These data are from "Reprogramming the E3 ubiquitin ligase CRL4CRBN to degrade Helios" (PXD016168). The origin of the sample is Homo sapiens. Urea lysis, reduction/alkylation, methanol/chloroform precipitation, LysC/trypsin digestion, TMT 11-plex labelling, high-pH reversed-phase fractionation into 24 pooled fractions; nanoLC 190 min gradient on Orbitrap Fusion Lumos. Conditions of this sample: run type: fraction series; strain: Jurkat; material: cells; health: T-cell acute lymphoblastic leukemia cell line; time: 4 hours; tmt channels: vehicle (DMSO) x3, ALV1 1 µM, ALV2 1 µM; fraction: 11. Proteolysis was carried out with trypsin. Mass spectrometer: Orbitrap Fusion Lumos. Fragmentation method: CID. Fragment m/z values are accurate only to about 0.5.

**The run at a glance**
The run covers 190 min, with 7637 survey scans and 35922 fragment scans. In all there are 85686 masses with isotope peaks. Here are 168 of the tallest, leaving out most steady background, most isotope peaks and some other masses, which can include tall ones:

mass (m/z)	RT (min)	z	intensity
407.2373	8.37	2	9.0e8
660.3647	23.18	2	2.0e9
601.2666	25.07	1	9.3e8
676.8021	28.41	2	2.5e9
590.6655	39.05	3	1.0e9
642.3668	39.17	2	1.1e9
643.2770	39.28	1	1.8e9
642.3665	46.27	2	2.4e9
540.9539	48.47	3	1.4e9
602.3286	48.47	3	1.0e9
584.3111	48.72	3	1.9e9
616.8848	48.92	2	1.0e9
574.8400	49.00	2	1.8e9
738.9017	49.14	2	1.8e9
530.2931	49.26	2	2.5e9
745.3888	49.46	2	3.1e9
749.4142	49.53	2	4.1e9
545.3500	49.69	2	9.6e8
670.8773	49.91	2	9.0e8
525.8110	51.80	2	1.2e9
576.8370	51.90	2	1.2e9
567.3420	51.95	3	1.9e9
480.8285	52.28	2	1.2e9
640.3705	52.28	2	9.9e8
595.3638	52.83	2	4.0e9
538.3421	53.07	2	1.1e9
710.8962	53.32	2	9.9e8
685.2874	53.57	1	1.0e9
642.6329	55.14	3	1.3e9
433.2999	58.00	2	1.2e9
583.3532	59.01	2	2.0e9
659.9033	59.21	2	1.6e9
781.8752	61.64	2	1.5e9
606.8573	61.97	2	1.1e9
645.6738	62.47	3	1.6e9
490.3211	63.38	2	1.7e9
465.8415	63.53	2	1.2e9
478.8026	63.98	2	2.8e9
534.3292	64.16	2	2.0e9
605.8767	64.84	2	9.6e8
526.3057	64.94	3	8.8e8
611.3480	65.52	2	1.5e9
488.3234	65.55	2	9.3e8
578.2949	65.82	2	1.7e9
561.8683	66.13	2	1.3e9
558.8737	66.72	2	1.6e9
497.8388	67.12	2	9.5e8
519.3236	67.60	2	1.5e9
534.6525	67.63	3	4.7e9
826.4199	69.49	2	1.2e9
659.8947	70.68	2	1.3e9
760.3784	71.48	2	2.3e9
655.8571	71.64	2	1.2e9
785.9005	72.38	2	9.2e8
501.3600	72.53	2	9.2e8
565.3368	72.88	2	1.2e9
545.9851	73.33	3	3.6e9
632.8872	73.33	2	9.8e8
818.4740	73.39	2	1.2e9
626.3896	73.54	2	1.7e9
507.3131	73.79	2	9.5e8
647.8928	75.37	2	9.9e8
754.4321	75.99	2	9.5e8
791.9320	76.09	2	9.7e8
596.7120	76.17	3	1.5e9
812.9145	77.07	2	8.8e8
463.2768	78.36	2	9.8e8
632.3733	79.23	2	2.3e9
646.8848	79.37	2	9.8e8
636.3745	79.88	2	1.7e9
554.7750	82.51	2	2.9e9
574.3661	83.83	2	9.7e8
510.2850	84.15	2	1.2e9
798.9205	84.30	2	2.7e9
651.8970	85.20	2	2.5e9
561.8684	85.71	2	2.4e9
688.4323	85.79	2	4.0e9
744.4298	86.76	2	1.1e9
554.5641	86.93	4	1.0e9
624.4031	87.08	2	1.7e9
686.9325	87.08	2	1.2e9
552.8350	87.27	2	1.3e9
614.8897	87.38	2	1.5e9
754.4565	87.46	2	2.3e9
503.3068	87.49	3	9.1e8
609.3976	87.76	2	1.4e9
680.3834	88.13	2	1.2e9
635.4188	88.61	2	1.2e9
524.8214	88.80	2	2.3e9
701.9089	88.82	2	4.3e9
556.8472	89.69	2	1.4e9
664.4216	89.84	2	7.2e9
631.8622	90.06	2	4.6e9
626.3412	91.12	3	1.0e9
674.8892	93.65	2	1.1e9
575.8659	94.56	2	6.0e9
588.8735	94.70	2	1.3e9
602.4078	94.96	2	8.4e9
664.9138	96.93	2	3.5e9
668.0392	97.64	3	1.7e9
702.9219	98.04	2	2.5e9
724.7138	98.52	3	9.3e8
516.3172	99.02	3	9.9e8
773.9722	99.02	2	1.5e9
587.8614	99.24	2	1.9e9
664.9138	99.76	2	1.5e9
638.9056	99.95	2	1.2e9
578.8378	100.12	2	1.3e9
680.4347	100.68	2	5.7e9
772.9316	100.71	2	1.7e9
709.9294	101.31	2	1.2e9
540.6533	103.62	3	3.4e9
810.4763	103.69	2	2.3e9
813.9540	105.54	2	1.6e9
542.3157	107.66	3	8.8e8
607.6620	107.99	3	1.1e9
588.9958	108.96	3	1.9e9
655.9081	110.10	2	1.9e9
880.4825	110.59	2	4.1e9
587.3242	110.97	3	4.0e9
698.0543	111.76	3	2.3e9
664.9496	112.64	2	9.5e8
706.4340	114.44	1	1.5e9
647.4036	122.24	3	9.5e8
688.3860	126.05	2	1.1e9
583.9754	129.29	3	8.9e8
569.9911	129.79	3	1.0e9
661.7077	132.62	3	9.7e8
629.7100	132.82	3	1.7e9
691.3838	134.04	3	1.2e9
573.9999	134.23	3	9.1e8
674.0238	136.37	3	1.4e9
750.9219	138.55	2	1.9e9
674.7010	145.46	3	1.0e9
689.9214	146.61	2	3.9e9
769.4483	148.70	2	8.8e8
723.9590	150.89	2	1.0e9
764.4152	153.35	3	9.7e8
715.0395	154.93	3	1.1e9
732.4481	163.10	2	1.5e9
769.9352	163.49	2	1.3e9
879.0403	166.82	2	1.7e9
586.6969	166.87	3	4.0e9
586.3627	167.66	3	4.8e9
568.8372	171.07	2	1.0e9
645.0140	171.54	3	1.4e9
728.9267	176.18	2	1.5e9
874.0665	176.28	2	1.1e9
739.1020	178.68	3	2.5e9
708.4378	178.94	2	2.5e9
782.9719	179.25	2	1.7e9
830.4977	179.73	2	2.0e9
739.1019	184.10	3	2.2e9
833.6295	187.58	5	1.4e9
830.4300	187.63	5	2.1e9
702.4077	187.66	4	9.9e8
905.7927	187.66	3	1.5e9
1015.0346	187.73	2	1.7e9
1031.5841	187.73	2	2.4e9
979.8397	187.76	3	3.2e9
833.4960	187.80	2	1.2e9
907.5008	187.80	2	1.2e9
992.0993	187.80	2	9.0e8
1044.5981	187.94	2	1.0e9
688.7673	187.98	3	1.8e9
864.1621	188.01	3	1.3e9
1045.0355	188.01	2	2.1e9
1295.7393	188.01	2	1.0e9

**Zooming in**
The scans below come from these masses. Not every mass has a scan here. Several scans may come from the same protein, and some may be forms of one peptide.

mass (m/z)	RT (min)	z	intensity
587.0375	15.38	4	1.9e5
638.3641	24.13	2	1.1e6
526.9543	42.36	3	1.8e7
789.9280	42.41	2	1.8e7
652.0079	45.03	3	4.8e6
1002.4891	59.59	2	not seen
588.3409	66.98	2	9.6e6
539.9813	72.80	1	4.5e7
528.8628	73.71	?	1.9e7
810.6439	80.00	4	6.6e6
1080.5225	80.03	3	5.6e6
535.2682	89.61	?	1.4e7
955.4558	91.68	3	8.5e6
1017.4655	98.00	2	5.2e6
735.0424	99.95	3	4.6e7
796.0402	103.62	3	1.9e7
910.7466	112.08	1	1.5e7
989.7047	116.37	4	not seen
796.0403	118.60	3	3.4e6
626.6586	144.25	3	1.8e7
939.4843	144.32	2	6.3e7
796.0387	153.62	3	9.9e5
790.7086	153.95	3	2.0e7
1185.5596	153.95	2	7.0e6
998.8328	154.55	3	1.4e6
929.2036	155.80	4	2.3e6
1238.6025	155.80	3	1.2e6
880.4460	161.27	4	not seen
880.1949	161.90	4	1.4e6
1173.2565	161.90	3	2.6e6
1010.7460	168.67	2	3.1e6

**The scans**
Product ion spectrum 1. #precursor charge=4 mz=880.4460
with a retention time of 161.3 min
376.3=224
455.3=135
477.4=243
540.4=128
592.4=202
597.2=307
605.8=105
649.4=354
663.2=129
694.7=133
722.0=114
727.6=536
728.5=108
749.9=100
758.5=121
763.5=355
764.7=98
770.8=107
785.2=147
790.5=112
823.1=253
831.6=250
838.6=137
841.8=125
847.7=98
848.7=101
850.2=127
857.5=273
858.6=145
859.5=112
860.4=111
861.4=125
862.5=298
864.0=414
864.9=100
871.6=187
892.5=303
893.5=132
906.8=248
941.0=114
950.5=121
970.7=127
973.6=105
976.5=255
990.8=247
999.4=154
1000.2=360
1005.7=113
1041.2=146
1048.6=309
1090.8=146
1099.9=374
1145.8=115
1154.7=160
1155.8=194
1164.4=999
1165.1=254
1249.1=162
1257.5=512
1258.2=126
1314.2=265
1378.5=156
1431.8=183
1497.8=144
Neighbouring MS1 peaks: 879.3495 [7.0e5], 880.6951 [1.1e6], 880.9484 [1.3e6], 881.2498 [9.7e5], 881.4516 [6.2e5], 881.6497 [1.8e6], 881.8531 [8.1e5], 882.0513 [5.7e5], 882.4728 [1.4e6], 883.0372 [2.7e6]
Possible peptides:
1. [TMT6plex]-IHQAMVTSLNEDNESVTVEWIENGDTK[TMT6plex] with an M+1 precursor | 50%
2. [TMT6plex]-IHQAMVTSLN[Deamidated]EDNESVTVEWIENGDTK[TMT6plex] | 30%
3. [TMT6plex]-IHQAMVTSLNEDN[Deamidated]ESVTVEWIENGDTK[TMT6plex] | 15%
Source protein: Kinesin-like protein KIF2A (KIF2A, O00139)
Annotated peaks for the first candidate: 376.3 y1, 455.3 b6++, 477.4 y2, 592.4 y3, 649.4 y4, 663.2 b10++, 727.6 b11++, 763.5 y5, 764.7 y5 M+1, 785.2 b12++, 892.5 y6, 893.5 y6 M+1, 906.8 b14++, 941.0 b15-H2O++, 990.8 b16-H2O++, 1005.7 y7, 1041.2 b17-H2O++, 1090.8 b18-H2O++, 1099.9 b18++, 1154.7 y18++, 1164.4 b19++, 1257.5 b20++, 1378.5 b22++

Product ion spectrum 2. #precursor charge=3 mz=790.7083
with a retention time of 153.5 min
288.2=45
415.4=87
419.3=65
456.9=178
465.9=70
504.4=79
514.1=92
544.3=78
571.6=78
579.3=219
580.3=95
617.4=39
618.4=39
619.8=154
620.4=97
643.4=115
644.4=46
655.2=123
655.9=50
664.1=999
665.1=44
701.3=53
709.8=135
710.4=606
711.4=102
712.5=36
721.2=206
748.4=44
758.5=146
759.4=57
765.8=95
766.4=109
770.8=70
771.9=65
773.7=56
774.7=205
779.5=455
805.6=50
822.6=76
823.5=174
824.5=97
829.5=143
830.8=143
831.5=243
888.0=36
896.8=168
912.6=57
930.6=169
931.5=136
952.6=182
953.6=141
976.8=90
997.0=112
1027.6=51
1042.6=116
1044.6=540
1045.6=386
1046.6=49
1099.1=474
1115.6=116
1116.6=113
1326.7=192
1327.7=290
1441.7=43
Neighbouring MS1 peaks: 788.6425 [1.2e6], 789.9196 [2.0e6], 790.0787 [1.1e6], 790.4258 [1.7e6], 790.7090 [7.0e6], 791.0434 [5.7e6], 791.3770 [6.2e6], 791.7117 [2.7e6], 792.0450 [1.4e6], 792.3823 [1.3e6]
Possible peptides:
1. [TMT6plex]-AQDVDATNPNYEIMC[Carbamidomethyl]MIR | 99%
Source protein: Kinesin-like protein KIF2A (KIF2A, O00139)
Annotated peaks: 288.2 y2, 415.4 b6++, 419.3 y3, 544.3 b3, 571.6 b9++, 579.3 y4, 580.3 y4 M+1, 643.4 b4, 644.4 b4 M+1, 664.1 y10++, 709.8 b11++, 710.4 y5, 711.4 y5 M+1, 721.2 y11++, 758.5 b5, 759.4 b5 M+1, 774.7 b12++, 823.5 y6, 824.5 y6 M+1, 829.5 b6, 896.8 b14++, 912.6 b7-H2O, 930.6 b7, 952.6 y7, 953.6 y7 M+1, 976.8 b15++, 1027.6 b8-NH3, 1044.6 b8, 1045.6 b8 M+1, 1115.6 y8, 1326.7 y10

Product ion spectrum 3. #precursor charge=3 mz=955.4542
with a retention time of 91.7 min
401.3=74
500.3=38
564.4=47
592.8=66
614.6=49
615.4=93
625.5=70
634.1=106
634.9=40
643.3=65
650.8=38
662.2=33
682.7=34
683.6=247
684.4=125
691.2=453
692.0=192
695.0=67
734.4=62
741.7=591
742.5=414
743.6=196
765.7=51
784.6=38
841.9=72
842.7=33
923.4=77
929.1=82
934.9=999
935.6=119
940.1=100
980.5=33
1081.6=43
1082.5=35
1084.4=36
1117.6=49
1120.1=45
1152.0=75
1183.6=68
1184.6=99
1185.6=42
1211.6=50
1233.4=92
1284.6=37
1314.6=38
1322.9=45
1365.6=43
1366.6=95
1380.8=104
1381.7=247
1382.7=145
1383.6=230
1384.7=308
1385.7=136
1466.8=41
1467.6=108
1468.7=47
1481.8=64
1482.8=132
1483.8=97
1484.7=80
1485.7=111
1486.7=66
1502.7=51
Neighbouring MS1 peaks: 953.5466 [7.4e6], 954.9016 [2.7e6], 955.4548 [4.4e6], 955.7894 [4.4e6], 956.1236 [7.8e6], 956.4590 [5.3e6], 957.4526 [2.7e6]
Possible peptides:
1. [TMT6plex]-SNSIDGS[Phospho]NVTVTPGPGEQTVDVEPR | 35%
2. [TMT6plex]-SNS[Phospho]IDGSNVTVTPGPGEQTVDVEPR | 25%
3. [TMT6plex]-S[Phospho]NSIDGSNVTVTPGPGEQTVDVEPR | 20%
4. anything else | 20%
Source protein: Transcriptional-regulating factor 1 (TRERF1, Q96PN7), if the peptide is right
Annotated peaks for the first candidate: 401.3 y3, 615.4 y5, 691.2 y13++, 741.7 y14++, 1084.4 b8, 1117.6 y21++, 1284.6 b10, 1365.6 b11-H2O, 1366.6 b11-NH3, 1380.8 y13, 1383.6 b11, 1481.8 y14

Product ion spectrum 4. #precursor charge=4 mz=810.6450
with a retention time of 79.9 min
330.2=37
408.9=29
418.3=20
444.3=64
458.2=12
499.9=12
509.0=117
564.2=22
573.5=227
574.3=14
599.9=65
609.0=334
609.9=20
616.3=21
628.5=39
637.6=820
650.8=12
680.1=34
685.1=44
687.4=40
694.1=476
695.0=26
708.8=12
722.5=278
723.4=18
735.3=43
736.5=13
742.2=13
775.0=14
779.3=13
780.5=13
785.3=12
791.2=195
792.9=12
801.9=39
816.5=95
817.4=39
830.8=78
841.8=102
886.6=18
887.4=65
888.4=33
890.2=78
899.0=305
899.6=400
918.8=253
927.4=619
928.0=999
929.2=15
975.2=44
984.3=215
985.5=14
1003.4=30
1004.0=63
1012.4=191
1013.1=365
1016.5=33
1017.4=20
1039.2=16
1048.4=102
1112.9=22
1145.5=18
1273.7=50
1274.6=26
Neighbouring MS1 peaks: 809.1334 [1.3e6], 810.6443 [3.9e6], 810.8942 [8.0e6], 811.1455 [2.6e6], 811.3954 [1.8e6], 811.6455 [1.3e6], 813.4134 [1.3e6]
Possible peptides:
1. [TMT6plex]-STPTAEAEEAGIGDTPSLEDEAAGHVTQAR | 99%
Source protein: Isoform Tau-B of Microtubule-associated protein tau (MAPT, P10636-4)
Annotated peaks: 509.0 b8++, 573.5 b9++, 609.0 b10++, 616.3 b4, 637.6 b11++, 687.4 b5, 694.1 b12++, 722.5 b13++, 791.2 y15++, 816.5 b6, 817.4 b6 M+1, 841.8 y16++, 887.4 b7, 888.4 b7 M+1, 899.0 y17++, 918.8 y18-H2O++ or y18-NH3++, 927.4 y18++, 984.3 y19++, 1012.4 y20++, 1016.5 b8, 1017.4 b8 M+1, 1048.4 y21++, 1112.9 y22++, 1273.7 b11, 1274.6 b11 M+1

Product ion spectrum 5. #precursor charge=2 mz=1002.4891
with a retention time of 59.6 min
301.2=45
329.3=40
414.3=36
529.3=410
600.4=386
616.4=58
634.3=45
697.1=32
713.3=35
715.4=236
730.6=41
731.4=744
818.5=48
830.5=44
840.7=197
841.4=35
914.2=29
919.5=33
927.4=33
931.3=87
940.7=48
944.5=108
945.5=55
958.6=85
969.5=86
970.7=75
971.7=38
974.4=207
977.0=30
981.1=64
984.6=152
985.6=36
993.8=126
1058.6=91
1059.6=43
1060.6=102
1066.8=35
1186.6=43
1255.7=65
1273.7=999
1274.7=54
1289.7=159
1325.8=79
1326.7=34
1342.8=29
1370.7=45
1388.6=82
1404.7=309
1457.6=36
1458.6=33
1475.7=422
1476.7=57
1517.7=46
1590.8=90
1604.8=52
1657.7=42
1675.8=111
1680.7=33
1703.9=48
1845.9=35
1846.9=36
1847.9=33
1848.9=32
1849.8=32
Possible peptides:
1. [TMT6plex]-ALDSN[Deamidated]SLENDDLSAPGR | 99%
Source protein: Leucine-rich repeat flightless-interacting protein 1 (LRRFIP1, Q32MZ4)
Annotated peaks: 301.2 b1, 329.3 y3, 414.3 b2, 529.3 b3, 600.4 y6, 616.4 b4, 713.3 b5-H2O, 715.4 y7, 731.4 b5, 818.5 b6, 830.5 y8, 927.4 y9-NH3, 944.5 y9, 945.5 y9 M+1, 993.8 precursor-H2O++, 1060.6 b8, 1186.6 y11, 1255.7 y12-H2O, 1273.7 y12, 1274.7 y12 M+1, 1289.7 b10, 1370.7 y13-H2O, 1388.6 y13, 1404.7 b11, 1457.6 y14-H2O, 1475.7 y14, 1476.7 y14 M+1, 1517.7 b12, 1590.8 y15, 1604.8 b13, 1675.8 b14, 1703.9 y16

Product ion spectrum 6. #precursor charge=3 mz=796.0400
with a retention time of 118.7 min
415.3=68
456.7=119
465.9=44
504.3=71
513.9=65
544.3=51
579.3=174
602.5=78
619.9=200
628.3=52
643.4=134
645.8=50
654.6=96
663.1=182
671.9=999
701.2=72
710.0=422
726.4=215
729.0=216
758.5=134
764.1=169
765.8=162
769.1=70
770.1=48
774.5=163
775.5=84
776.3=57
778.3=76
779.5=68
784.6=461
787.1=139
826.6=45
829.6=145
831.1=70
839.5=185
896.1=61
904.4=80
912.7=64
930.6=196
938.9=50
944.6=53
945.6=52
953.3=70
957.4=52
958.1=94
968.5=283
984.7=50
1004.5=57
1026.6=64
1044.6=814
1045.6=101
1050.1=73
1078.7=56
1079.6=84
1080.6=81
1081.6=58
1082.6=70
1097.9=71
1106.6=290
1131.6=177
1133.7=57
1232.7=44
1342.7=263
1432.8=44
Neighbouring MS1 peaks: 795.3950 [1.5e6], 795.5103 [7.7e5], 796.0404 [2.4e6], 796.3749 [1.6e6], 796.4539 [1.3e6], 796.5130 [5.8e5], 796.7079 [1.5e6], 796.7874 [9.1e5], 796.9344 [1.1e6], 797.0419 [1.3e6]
Against scan 2, the neutral mass is about 16.00 Da heavier. Shared peaks include that scan's b4, b5, b6, b7, b8, b11++, b12++ and y4. Shifted by that mass, divided by the ion's charge: that scan's b14++ to 904.4, b15++ to 984.7, y5 to 726.4, y6 to 839.5, y7 to 968.5.
Possible peptides:
1. [TMT6plex]-AQDVDATNPNYEIM[Oxidation]C[Carbamidomethyl]MIR | 98%
Source protein: Kinesin-like protein KIF2A (KIF2A, O00139)
Annotated peaks: 544.3 b3, 579.3 y4, 643.4 b4, 663.1 y10-H2O++, 671.9 y10++, 710.0 b11++, 726.4 y5, 729.0 y11++, 758.5 b5, 774.5 b12++, 829.6 b6, 831.1 b13++, 839.5 y6, 904.4 b14++, 930.6 b7, 968.5 y7, 984.7 b15++, 1026.6 b8-H2O, 1044.6 b8, 1045.6 b8 M+1, 1050.1 b16++, 1106.6 b17++, 1131.6 y8, 1342.7 y10

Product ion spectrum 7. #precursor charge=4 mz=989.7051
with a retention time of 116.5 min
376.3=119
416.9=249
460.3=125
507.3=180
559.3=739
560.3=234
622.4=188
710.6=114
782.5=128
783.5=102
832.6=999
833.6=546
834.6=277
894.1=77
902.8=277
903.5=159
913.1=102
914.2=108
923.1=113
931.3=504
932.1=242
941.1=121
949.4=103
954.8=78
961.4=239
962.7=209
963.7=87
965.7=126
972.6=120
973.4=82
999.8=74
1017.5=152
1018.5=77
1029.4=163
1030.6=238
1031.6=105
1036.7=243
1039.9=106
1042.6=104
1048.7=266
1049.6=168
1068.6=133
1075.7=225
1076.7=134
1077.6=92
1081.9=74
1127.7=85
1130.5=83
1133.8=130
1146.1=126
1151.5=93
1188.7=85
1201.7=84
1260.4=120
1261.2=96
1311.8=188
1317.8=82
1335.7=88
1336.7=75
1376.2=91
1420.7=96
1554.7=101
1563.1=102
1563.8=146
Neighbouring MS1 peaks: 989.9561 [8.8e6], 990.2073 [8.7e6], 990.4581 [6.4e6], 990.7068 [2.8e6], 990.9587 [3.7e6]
Possible peptides:
1. [TMT6plex]-TEVPGS[Phospho]PAGTEGNC[Carbamidomethyl]QEATGPSTVDTQNEPLDMK[TMT6plex] | 80%
2. [TMT6plex]-TEVPGSPAGT[Phospho]EGNC[Carbamidomethyl]QEATGPSTVDTQNEPLDMK[TMT6plex] | 5%
3. anything else | 15%
Source protein: Leucine-rich repeat flightless-interacting protein 1 (LRRFIP1, Q32MZ4)
Annotated peaks for the first candidate: 376.3 y1, 416.9 y5++, 460.3 b2, 507.3 y2, 559.3 b3, 560.3 b3 M+1, 622.4 y3, 710.6 y10++, 782.5 b6-H3PO4, 832.6 y5, 833.6 y5 M+1, 931.3 y15++, 962.7 b16++, 972.6 y16-H2O++, 999.8 b18-H3PO4++, 1048.7 b18++, 1075.7 y7, 1081.9 y18++, 1188.7 b10-H2O, 1335.7 b11, 1336.7 b11 M+1

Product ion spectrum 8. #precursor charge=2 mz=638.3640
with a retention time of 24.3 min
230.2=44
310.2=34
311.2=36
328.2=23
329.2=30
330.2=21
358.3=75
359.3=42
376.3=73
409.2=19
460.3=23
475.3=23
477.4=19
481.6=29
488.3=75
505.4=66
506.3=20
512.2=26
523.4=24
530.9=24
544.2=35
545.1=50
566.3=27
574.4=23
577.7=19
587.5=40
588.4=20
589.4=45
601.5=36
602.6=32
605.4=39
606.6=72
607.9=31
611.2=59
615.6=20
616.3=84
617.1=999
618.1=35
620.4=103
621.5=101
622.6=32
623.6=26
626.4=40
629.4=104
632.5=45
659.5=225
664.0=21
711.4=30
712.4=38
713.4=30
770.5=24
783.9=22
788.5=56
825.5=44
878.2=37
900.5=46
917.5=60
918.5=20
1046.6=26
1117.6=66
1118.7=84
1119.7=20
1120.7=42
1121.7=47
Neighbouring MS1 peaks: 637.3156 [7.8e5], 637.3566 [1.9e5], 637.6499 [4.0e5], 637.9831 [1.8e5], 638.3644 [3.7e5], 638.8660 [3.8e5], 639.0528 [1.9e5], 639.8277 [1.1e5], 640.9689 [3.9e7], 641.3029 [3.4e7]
Possible peptides:
1. [TMT6plex]-EEEPSVK[TMT6plex] | 99%
Source protein: Charged multivesicular body protein 4a (CHMP4A, Q9BY43)
Annotated peaks: 358.3 y1-H2O, 376.3 y1, 460.3 a2, 475.3 y2, 488.3 b2, 589.4 a3, 617.1 b3, 618.1 b3 M+1, 629.4 precursor-H2O++, 659.5 y4, 770.5 y5-H2O, 788.5 y5, 917.5 y6, 918.5 y6 M+1

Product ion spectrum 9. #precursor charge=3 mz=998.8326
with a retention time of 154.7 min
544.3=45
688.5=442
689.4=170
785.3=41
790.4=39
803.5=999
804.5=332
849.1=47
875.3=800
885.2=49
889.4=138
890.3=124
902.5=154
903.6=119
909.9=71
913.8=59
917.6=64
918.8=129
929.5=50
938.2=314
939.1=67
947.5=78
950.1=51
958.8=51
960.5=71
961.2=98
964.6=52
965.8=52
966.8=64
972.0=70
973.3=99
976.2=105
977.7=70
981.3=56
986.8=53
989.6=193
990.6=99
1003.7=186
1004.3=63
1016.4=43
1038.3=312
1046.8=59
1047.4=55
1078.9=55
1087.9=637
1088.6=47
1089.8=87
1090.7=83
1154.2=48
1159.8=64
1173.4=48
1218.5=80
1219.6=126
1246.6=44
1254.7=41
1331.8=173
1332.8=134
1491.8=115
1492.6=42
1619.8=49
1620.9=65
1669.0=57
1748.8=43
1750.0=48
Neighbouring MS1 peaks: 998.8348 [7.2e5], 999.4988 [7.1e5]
Possible peptides:
1. [TMT6plex]-QGM[Oxidation]LDVAEELC[Carbamidomethyl]QESGLSVDPSQK[TMT6plex] | 99%
Source protein: E3 ubiquitin-protein transferase RMND5A (RMND5A, Q9H871)
Annotated peaks: 544.3 b3-H2O, 688.5 y4, 689.4 y4 M+1, 790.4 b5, 803.5 y5, 804.5 y5 M+1, 875.3 b13++, 889.4 b6 or y14++, 902.5 y6, 918.8 b14++, 938.2 b15-H2O++, 960.5 b7, 989.6 y7, 990.6 y7 M+1, 1003.7 b16++, 1038.3 b17-H2O++, 1087.9 b18-H2O++, 1089.8 b8, 1154.2 b19++, 1159.8 y9, 1218.5 b9, 1331.8 b10, 1332.8 b10 M+1, 1491.8 b11, 1492.6 b11 M+1, 1619.8 b12, 1748.8 b13, 1750.0 b13 M+1

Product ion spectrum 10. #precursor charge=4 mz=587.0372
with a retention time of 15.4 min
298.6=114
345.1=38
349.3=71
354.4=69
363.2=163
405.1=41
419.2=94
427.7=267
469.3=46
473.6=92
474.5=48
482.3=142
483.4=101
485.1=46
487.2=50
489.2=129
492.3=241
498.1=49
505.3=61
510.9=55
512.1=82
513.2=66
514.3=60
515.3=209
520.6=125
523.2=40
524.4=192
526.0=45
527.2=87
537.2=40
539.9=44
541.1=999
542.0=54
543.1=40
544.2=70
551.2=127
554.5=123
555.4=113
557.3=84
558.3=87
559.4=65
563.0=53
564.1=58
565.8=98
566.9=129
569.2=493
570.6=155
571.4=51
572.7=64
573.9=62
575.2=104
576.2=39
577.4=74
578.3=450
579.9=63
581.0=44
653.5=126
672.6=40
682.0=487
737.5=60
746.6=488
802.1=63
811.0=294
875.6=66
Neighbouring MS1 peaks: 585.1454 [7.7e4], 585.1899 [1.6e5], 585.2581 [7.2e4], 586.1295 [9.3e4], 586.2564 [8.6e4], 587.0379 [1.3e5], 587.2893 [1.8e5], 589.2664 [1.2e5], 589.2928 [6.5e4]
Possible peptides:
1. [TMT6plex]-DHNEEEGEETGLRDEK[TMT6plex] | 99%
Source protein: Leucine-rich repeat flightless-interacting protein 1 (LRRFIP1, Q32MZ4)
Annotated peaks: 298.6 b3++, 345.1 b1, 363.2 b4++, 427.7 b5++, 482.3 b2, 505.3 y2, 524.4 y7++, 541.1 y12+++, 578.3 b3-H2O or y13-H2O+++, 653.5 y9++, 682.0 y10++, 746.6 y11++, 811.0 y12++, 875.6 y13++

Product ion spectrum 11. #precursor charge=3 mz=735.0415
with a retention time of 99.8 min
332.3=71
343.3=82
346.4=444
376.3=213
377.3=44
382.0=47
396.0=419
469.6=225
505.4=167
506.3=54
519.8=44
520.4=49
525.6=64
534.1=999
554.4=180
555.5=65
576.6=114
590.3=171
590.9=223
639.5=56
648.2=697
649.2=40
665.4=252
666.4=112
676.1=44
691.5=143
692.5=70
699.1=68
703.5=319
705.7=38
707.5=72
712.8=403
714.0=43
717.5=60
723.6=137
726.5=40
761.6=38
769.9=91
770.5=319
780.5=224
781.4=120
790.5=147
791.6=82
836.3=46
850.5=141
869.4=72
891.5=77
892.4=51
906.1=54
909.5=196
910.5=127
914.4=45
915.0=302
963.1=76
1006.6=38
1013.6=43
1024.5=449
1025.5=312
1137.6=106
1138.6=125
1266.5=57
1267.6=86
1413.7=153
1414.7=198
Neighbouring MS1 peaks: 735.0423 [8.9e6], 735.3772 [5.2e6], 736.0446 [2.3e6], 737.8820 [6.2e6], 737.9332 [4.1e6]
Possible peptides:
1. [TMT6plex]-IPNHVFEIDEDC[Carbamidomethyl]EK[TMT6plex] | 99%
Source protein: Dedicator of cytokinesis protein 11 (DOCK11, Q5JSL3)
Annotated peaks: 343.3 b1, 346.4 b4++, 376.3 y1, 377.3 y1 M+1, 396.0 b5++, 469.6 b6++, 505.4 y2, 506.3 y2 M+1, 534.1 b7++, 554.4 b3, 555.5 b3 M+1, 590.3 b8++, 648.2 b9++, 665.4 y3, 666.4 y3 M+1, 691.5 b4, 692.5 b4 M+1, 703.5 b10-H2O++, 707.5 y9++, 712.8 b10++, 769.9 b11++, 780.5 y4, 781.4 y4 M+1, 790.5 b5, 791.6 b5 M+1, 891.5 y5-H2O, 909.5 y5, 910.5 y5 M+1, 1006.6 y6-H2O, 1024.5 y6, 1025.5 y6 M+1, 1137.6 y7, 1266.5 y8, 1413.7 y9

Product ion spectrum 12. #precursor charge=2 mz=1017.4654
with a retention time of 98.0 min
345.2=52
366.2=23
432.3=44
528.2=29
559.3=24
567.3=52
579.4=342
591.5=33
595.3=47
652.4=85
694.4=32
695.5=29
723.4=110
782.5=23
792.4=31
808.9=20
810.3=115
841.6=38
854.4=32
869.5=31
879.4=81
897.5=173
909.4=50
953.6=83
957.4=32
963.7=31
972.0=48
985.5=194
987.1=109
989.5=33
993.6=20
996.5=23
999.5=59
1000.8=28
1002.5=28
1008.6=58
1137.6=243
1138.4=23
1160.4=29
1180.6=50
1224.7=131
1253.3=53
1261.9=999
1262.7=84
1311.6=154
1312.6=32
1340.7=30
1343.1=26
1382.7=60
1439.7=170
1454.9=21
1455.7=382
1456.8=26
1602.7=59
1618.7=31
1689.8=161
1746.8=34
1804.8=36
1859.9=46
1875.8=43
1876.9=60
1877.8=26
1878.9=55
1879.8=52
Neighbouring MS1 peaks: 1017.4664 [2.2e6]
Possible peptides:
1. [TMT6plex]-DSYGASSPWC[Carbamidomethyl]DYQLR | 99%
Source protein: Glycogen debranching enzyme (AGL, P35573)
Annotated peaks: 345.2 b1, 432.3 b2, 567.3 a3, 579.4 y4, 595.3 b3, 652.4 b4, 694.4 y5, 723.4 b5, 782.5 a6, 792.4 b6-H2O, 810.3 b6, 854.4 y6, 869.5 a7, 879.4 b7-H2O, 897.5 b7, 1008.6 precursor-H2O++, 1137.6 y8, 1138.4 y8 M+1, 1180.6 b9, 1224.7 y9, 1311.6 y10, 1340.7 b10, 1382.7 y11, 1439.7 y12, 1455.7 b11, 1456.8 b11 M+1, 1602.7 y13, 1618.7 b12, 1689.8 y14, 1746.8 b13, 1859.9 b14

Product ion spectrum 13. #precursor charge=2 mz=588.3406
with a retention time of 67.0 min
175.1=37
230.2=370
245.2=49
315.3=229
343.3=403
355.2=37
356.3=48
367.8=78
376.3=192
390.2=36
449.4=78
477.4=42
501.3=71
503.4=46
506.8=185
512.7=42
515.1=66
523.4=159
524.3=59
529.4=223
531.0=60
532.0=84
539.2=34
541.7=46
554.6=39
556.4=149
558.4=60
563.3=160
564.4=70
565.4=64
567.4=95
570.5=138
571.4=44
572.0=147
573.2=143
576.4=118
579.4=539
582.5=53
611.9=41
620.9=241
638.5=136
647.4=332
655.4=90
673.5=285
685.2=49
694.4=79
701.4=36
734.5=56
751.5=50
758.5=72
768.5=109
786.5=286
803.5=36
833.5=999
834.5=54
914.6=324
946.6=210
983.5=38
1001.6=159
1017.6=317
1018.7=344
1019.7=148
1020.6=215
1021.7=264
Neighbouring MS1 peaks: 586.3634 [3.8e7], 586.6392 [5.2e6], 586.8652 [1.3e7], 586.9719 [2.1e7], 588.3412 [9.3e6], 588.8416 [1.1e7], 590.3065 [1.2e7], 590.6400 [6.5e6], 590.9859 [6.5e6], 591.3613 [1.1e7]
Possible peptides:
1. [TMT6plex]-LWGSIQSR | 99%
Source protein: Melanoma antigen preferentially expressed in tumors (PRAME, P78395)
Annotated peaks: 175.1 y1, 245.2 y2-NH3, 315.3 a1, 343.3 b1, 390.2 y3, 501.3 a2, 503.4 y4, 529.4 b2, 558.4 a3, 579.4 precursor-H2O++, 647.4 y6, 655.4 b4-H2O, 673.5 b4, 758.5 a5, 768.5 b5-H2O, 786.5 b5, 833.5 y7, 834.5 y7 M+1, 914.6 b6, 1001.6 b7

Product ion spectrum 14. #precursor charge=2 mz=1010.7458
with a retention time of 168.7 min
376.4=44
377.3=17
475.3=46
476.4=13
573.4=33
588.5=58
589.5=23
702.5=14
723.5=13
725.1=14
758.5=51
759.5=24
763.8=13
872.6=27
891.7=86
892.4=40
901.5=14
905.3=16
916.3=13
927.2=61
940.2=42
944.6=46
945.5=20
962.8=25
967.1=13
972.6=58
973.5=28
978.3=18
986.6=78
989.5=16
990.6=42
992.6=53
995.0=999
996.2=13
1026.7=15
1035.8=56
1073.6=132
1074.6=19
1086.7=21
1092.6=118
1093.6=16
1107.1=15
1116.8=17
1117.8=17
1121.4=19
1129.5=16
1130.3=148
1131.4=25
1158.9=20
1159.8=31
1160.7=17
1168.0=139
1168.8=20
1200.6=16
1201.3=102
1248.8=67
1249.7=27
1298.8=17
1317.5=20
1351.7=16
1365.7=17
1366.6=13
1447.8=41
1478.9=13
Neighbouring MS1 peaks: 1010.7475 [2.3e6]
Possible peptides: none found

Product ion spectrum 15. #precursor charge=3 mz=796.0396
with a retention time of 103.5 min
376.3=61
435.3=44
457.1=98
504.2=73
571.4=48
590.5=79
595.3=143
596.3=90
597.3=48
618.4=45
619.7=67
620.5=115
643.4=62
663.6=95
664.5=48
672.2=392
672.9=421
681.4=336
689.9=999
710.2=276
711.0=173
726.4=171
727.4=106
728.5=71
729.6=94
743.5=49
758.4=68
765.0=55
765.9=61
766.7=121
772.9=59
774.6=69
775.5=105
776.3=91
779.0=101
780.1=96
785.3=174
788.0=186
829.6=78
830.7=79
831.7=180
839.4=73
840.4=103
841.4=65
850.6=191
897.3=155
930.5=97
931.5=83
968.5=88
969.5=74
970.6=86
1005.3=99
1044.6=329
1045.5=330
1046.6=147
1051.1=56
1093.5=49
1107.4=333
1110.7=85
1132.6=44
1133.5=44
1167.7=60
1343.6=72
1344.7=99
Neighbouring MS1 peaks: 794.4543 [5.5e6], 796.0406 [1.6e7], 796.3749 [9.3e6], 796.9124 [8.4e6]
The same precursor as scan 6, but 15 min earlier. A modification may sit on another residue here, which would move the fragments between the two sites. Recurring here: that scan's b7, b8, b11++, b12++, y5, y6, y7 and y10++.
Possible peptides:
1. [TMT6plex]-AQDVDATNPNYEIMC[Carbamidomethyl]M[Oxidation]IR | 98%
Source protein: Kinesin-like protein KIF2A (KIF2A, O00139)
Annotated peaks: 435.3 y3, 571.4 b9++, 595.3 y4, 643.4 b4, 672.2 y10++, 710.2 b11++, 726.4 y5, 727.4 y5 M+1, 758.4 b5, 774.6 b12++, 829.6 b6, 839.4 y6, 930.5 b7, 968.5 y7, 970.6 y16-H2O++, 1044.6 b8

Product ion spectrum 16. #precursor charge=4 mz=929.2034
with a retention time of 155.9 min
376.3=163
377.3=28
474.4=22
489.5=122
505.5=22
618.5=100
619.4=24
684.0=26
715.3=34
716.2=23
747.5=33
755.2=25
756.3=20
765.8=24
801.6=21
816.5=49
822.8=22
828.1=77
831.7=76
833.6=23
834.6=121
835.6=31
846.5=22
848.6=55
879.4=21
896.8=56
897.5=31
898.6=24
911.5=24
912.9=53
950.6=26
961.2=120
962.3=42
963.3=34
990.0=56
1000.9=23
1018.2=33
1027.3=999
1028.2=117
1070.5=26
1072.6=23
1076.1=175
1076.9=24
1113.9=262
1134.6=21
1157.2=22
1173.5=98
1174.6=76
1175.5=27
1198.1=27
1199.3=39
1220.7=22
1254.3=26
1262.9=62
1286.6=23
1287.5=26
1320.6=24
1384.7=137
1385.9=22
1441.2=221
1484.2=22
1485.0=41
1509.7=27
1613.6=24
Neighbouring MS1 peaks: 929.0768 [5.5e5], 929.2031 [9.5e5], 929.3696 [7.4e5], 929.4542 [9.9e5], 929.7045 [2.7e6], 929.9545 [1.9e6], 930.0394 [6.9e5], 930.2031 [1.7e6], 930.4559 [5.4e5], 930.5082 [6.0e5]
Possible peptides:
1. [TMT6plex]-IYEPTEEEC[Carbamidomethyl]EWK[TMT6plex]PDEEDEISEELK[TMT6plex] | 99%
Source protein: Nucleosome assembly protein 1-like 1 (NAP1L1, P55209)
Annotated peaks: 376.3 y1, 377.3 y1 M+1, 474.4 y6++, 489.5 y2, 618.5 y3, 619.4 y3 M+1, 747.5 y4, 831.7 y12++, 833.6 b5, 834.6 y5, 835.6 y5 M+1, 961.2 y19+++, 1027.3 b12++ or y21+++, 1173.5 y8-H2O, 1220.7 b8, 1320.6 y9, 1484.2 b20++, 1509.7 b10

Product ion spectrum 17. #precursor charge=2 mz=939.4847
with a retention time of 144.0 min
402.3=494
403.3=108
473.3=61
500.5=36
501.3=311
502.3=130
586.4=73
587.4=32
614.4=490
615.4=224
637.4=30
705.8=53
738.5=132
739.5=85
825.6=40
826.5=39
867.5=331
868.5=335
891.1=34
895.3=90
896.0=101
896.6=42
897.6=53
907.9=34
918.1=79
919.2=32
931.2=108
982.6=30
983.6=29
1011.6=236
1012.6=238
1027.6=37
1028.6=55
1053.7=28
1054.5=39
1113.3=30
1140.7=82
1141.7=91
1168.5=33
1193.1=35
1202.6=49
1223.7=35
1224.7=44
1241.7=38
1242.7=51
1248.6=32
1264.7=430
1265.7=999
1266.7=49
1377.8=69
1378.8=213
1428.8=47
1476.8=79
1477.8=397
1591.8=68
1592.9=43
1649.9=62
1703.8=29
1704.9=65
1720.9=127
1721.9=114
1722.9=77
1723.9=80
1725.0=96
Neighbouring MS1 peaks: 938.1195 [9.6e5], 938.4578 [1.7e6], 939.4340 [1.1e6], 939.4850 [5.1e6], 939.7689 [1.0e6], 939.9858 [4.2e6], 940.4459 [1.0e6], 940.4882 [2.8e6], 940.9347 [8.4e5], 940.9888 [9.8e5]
Possible peptides:
1. [TMT6plex]-GDVLPNADETWYLR | 99%
Source protein: T-cell surface glycoprotein CD1e, membrane-associated (CD1E, P15812)
Annotated peaks: 402.3 b2, 403.3 b2 M+1, 473.3 a3, 501.3 b3, 502.3 b3 M+1, 586.4 a4, 614.4 b4, 615.4 b4 M+1, 637.4 y4, 738.5 y5, 825.6 b6, 867.5 y6, 896.6 b7, 982.6 y7, 1011.6 b8, 1053.7 y8, 1140.7 b9, 1223.7 b10-H2O, 1224.7 b10-NH3, 1241.7 b10, 1264.7 y10, 1377.8 y11, 1476.8 y12, 1591.8 y13, 1592.9 y13 M+1, 1703.8 b13

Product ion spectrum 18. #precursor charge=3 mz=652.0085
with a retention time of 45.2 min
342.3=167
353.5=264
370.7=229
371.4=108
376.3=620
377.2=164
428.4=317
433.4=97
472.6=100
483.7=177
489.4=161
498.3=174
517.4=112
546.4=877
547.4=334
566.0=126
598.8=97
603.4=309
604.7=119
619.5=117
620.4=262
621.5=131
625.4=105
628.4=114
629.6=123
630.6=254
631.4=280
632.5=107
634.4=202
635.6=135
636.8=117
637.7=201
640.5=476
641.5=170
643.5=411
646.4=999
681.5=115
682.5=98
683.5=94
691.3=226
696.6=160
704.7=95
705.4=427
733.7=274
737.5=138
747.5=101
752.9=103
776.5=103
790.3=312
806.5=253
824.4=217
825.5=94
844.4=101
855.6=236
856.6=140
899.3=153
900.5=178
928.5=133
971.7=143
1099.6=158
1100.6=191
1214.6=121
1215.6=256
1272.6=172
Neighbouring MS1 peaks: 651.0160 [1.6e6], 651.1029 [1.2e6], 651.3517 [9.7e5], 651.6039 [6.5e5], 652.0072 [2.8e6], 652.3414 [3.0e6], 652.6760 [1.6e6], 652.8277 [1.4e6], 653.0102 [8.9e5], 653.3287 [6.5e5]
Possible peptides:
1. [TMT6plex]-DTAYGSFQN[Deamidated]GHGIK[TMT6plex] | 98%
Source protein: Dedicator of cytokinesis protein 11 (DOCK11, Q5JSL3)
Annotated peaks: 342.3 y4++, 376.3 y1, 377.2 y1 M+1, 428.4 y6++, 489.4 y2, 517.4 b3, 546.4 y3, 547.4 y3 M+1, 566.0 y8++, 646.4 precursor-H2O+++, 704.7 b11++, 733.7 b12++, 737.5 b5, 790.3 b13++, 806.5 b6-H2O, 824.4 b6, 825.5 b6 M+1, 855.6 y6, 856.6 y6 M+1, 971.7 b7, 1099.6 b8, 1214.6 b9

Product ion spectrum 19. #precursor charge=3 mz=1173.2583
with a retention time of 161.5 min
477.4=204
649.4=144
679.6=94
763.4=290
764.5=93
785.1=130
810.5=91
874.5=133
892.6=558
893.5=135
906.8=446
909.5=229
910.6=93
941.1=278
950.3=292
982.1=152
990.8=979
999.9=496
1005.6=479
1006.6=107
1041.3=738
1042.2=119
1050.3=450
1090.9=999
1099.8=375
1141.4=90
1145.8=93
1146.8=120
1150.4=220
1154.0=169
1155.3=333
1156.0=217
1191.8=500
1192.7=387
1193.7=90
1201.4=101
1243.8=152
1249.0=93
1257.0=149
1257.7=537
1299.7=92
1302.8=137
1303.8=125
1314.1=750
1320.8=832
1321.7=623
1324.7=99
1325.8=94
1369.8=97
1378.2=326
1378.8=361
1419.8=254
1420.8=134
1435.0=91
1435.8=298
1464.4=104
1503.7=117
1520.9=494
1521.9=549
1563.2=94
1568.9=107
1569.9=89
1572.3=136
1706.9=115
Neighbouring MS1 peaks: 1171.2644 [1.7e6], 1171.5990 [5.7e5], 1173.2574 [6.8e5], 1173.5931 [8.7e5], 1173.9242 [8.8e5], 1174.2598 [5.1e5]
Possible peptides:
1. [TMT6plex]-IHQAMVTSLNEDNESVTVEWIENGDTK[TMT6plex] | 99%
Source protein: Kinesin-like protein KIF2A (KIF2A, O00139)
Annotated peaks: 477.4 y2, 649.4 y4, 679.6 b4, 763.4 y5, 764.5 y5 M+1, 785.1 b12++, 810.5 b5 or y12++, 874.5 y6-H2O, 892.6 y6, 893.5 y6 M+1, 906.8 b14++, 909.5 b6 or y14-H2O++, 941.1 b15-H2O++, 950.3 b15++, 990.8 b16-H2O++, 999.9 b16++, 1005.6 y7, 1006.6 y7 M+1, 1041.3 b17-H2O++, 1050.3 b17++, 1099.8 b18++, 1145.8 y18-H2O++, 1191.8 y8, 1192.7 y8 M+1, 1302.8 y9-H2O, 1314.1 b21++, 1320.8 y9, 1321.7 y9 M+1, 1324.7 b10, 1325.8 b10 M+1, 1378.2 b22++, 1419.8 y10, 1420.8 y10 M+1, 1520.9 y11, 1568.9 b12, 1569.9 b12 M+1, 1706.9 y13

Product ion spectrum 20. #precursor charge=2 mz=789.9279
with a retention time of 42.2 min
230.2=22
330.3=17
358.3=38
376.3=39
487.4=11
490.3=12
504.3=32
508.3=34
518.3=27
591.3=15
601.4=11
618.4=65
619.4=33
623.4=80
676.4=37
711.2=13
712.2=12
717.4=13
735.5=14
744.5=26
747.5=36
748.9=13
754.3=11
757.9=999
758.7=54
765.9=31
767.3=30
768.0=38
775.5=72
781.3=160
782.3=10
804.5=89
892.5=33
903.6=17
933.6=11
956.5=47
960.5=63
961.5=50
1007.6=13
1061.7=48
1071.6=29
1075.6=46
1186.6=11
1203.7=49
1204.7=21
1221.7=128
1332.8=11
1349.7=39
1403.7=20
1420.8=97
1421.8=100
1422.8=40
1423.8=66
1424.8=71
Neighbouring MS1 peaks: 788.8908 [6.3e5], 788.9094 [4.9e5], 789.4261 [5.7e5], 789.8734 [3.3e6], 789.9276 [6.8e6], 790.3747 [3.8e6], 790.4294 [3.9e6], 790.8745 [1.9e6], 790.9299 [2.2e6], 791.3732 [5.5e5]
Possible peptides:
1. [TMT6plex]-QC[Carbamidomethyl]TGVWNQK[TMT6plex] | 99%
Source protein: E3 ubiquitin-protein transferase RMND5A (RMND5A, Q9H871)
Annotated peaks: 330.3 a1, 358.3 b1, 376.3 y1, 490.3 a2, 504.3 y2, 518.3 b2, 591.3 a3, 618.4 y3, 619.4 b3, 676.4 b4, 747.5 a5, 775.5 b5, 781.3 precursor-H2O++, 804.5 y4, 960.5 y6, 961.5 b6, 1061.7 y7, 1075.6 b7, 1186.6 b8-NH3, 1221.7 y8

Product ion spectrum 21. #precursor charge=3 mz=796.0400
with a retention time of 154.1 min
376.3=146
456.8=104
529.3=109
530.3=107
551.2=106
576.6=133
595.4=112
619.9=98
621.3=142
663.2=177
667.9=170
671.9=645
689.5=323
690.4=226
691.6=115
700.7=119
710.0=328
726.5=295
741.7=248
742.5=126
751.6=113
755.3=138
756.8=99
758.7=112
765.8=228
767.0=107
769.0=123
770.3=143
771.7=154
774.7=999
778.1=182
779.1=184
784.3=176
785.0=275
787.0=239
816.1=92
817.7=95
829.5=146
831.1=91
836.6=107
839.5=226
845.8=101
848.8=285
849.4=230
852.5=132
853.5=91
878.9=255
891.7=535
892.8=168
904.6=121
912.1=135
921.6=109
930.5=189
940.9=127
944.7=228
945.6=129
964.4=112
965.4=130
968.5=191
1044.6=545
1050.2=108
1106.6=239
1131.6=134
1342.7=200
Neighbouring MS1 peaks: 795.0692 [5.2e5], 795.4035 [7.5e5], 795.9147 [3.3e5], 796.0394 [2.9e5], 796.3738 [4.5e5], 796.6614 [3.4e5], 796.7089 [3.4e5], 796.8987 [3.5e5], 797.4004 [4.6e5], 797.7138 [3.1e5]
Same precursor as scan 6, but 35 min later. A modification may sit on another residue here, which would move the fragments between the two sites. Recurring here: that scan's b16++, b17++, y5, y6, y7, y8, y10 and y10++.
Possible peptides:
1. [TMT6plex]-AQDVDATNPNYEIMC[Carbamidomethyl]M[Oxidation]IR | 70%
2. [TMT6plex]-AQDVDATNPNYEIM[Oxidation]C[Carbamidomethyl]MIR | 30%
Source protein: Kinesin-like protein KIF2A (KIF2A, O00139)
Annotated peaks for the first candidate: 595.4 y4, 671.9 y10++, 710.0 b11++, 726.5 y5, 774.7 b12++, 829.5 b6, 831.1 b13++, 839.5 y6, 930.5 b7, 968.5 y7, 1044.6 b8, 1050.2 b16++, 1106.6 b17++, 1131.6 y8, 1342.7 y10

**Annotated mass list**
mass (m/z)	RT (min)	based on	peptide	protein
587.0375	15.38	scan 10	[TMT6plex]-DHNEEEGEETGLRDEK[TMT6plex]	LRRFIP1
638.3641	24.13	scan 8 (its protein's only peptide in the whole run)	[TMT6plex]-EEEPSVK[TMT6plex]	CHMP4A (rests on one peptide)
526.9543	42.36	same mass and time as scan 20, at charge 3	[TMT6plex]-QC[Carbamidomethyl]TGVWNQK[TMT6plex]	RMND5A
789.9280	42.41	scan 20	[TMT6plex]-QC[Carbamidomethyl]TGVWNQK[TMT6plex]	RMND5A
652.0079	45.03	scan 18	[TMT6plex]-DTAYGSFQN[Deamidated]GHGIK[TMT6plex]	DOCK11
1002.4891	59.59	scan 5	[TMT6plex]-ALDSN[Deamidated]SLENDDLSAPGR	LRRFIP1
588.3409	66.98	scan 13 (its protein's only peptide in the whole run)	[TMT6plex]-LWGSIQSR	PRAME (rests on one peptide)
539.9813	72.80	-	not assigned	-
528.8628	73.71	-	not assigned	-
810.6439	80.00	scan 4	[TMT6plex]-STPTAEAEEAGIGDTPSLEDEAAGHVTQAR	MAPT
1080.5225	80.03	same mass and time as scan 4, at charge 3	[TMT6plex]-STPTAEAEEAGIGDTPSLEDEAAGHVTQAR	MAPT
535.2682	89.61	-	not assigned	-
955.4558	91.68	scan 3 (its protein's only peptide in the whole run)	[TMT6plex]-SNSIDGS[Phospho]NVTVTPGPGEQTVDVEPR (only a guess)	TRERF1, if the peptide is right (rests on one peptide)
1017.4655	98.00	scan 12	[TMT6plex]-DSYGASSPWC[Carbamidomethyl]DYQLR	AGL
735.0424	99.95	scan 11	[TMT6plex]-IPNHVFEIDEDC[Carbamidomethyl]EK[TMT6plex]	DOCK11
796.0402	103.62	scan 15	[TMT6plex]-AQDVDATNPNYEIMC[Carbamidomethyl]M[Oxidation]IR	KIF2A
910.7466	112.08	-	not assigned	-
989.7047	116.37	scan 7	[TMT6plex]-TEVPGS[Phospho]PAGTEGNC[Carbamidomethyl]QEATGPSTVDTQNEPLDMK[TMT6plex] (site uncertain)	LRRFIP1
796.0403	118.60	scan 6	[TMT6plex]-AQDVDATNPNYEIM[Oxidation]C[Carbamidomethyl]MIR	KIF2A
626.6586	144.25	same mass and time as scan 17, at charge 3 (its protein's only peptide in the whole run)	[TMT6plex]-GDVLPNADETWYLR	CD1E (rests on one peptide)
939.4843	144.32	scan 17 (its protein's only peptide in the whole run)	[TMT6plex]-GDVLPNADETWYLR	CD1E (rests on one peptide)
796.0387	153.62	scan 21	[TMT6plex]-AQDVDATNPNYEIMC[Carbamidomethyl]M[Oxidation]IR (site uncertain)	KIF2A
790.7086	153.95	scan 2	[TMT6plex]-AQDVDATNPNYEIMC[Carbamidomethyl]MIR	KIF2A
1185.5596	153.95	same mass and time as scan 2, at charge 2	[TMT6plex]-AQDVDATNPNYEIMC[Carbamidomethyl]MIR	KIF2A
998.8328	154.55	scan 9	[TMT6plex]-QGM[Oxidation]LDVAEELC[Carbamidomethyl]QESGLSVDPSQK[TMT6plex]	RMND5A
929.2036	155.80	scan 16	[TMT6plex]-IYEPTEEEC[Carbamidomethyl]EWK[TMT6plex]PDEEDEISEELK[TMT6plex]	NAP1L1
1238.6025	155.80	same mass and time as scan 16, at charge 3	[TMT6plex]-IYEPTEEEC[Carbamidomethyl]EWK[TMT6plex]PDEEDEISEELK[TMT6plex]	NAP1L1
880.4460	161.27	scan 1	[TMT6plex]-IHQAMVTSLNEDNESVTVEWIENGDTK[TMT6plex] with an M+1 precursor (uncertain)	KIF2A
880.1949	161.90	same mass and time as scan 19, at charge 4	[TMT6plex]-IHQAMVTSLNEDNESVTVEWIENGDTK[TMT6plex]	KIF2A
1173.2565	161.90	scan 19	[TMT6plex]-IHQAMVTSLNEDNESVTVEWIENGDTK[TMT6plex]	KIF2A
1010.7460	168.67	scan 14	not assigned	-

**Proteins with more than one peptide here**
- Scans 1, 2, 6, 15, 19 and 21: 2 peptides of Kinesin-like protein KIF2A (KIF2A, O00139). These scans cover residues 24-50 and 185-202 of its 706 residues.
- Scans 5, 7 and 10: 3 peptides of Leucine-rich repeat flightless-interacting protein 1 (LRRFIP1, Q32MZ4). These scans cover residues 497-512, 516-548 and 763-779 of its 808 residues.
- Scans 9 and 20: 2 peptides of E3 ubiquitin-protein transferase RMND5A (RMND5A, Q9H871). These scans cover residues 129-151 and 307-315 of its 391 residues.
- Scans 11 and 18: 2 peptides of Dedicator of cytokinesis protein 11 (DOCK11, Q5JSL3). These scans cover residues 139-152 and 1220-1233 of its 2073 residues.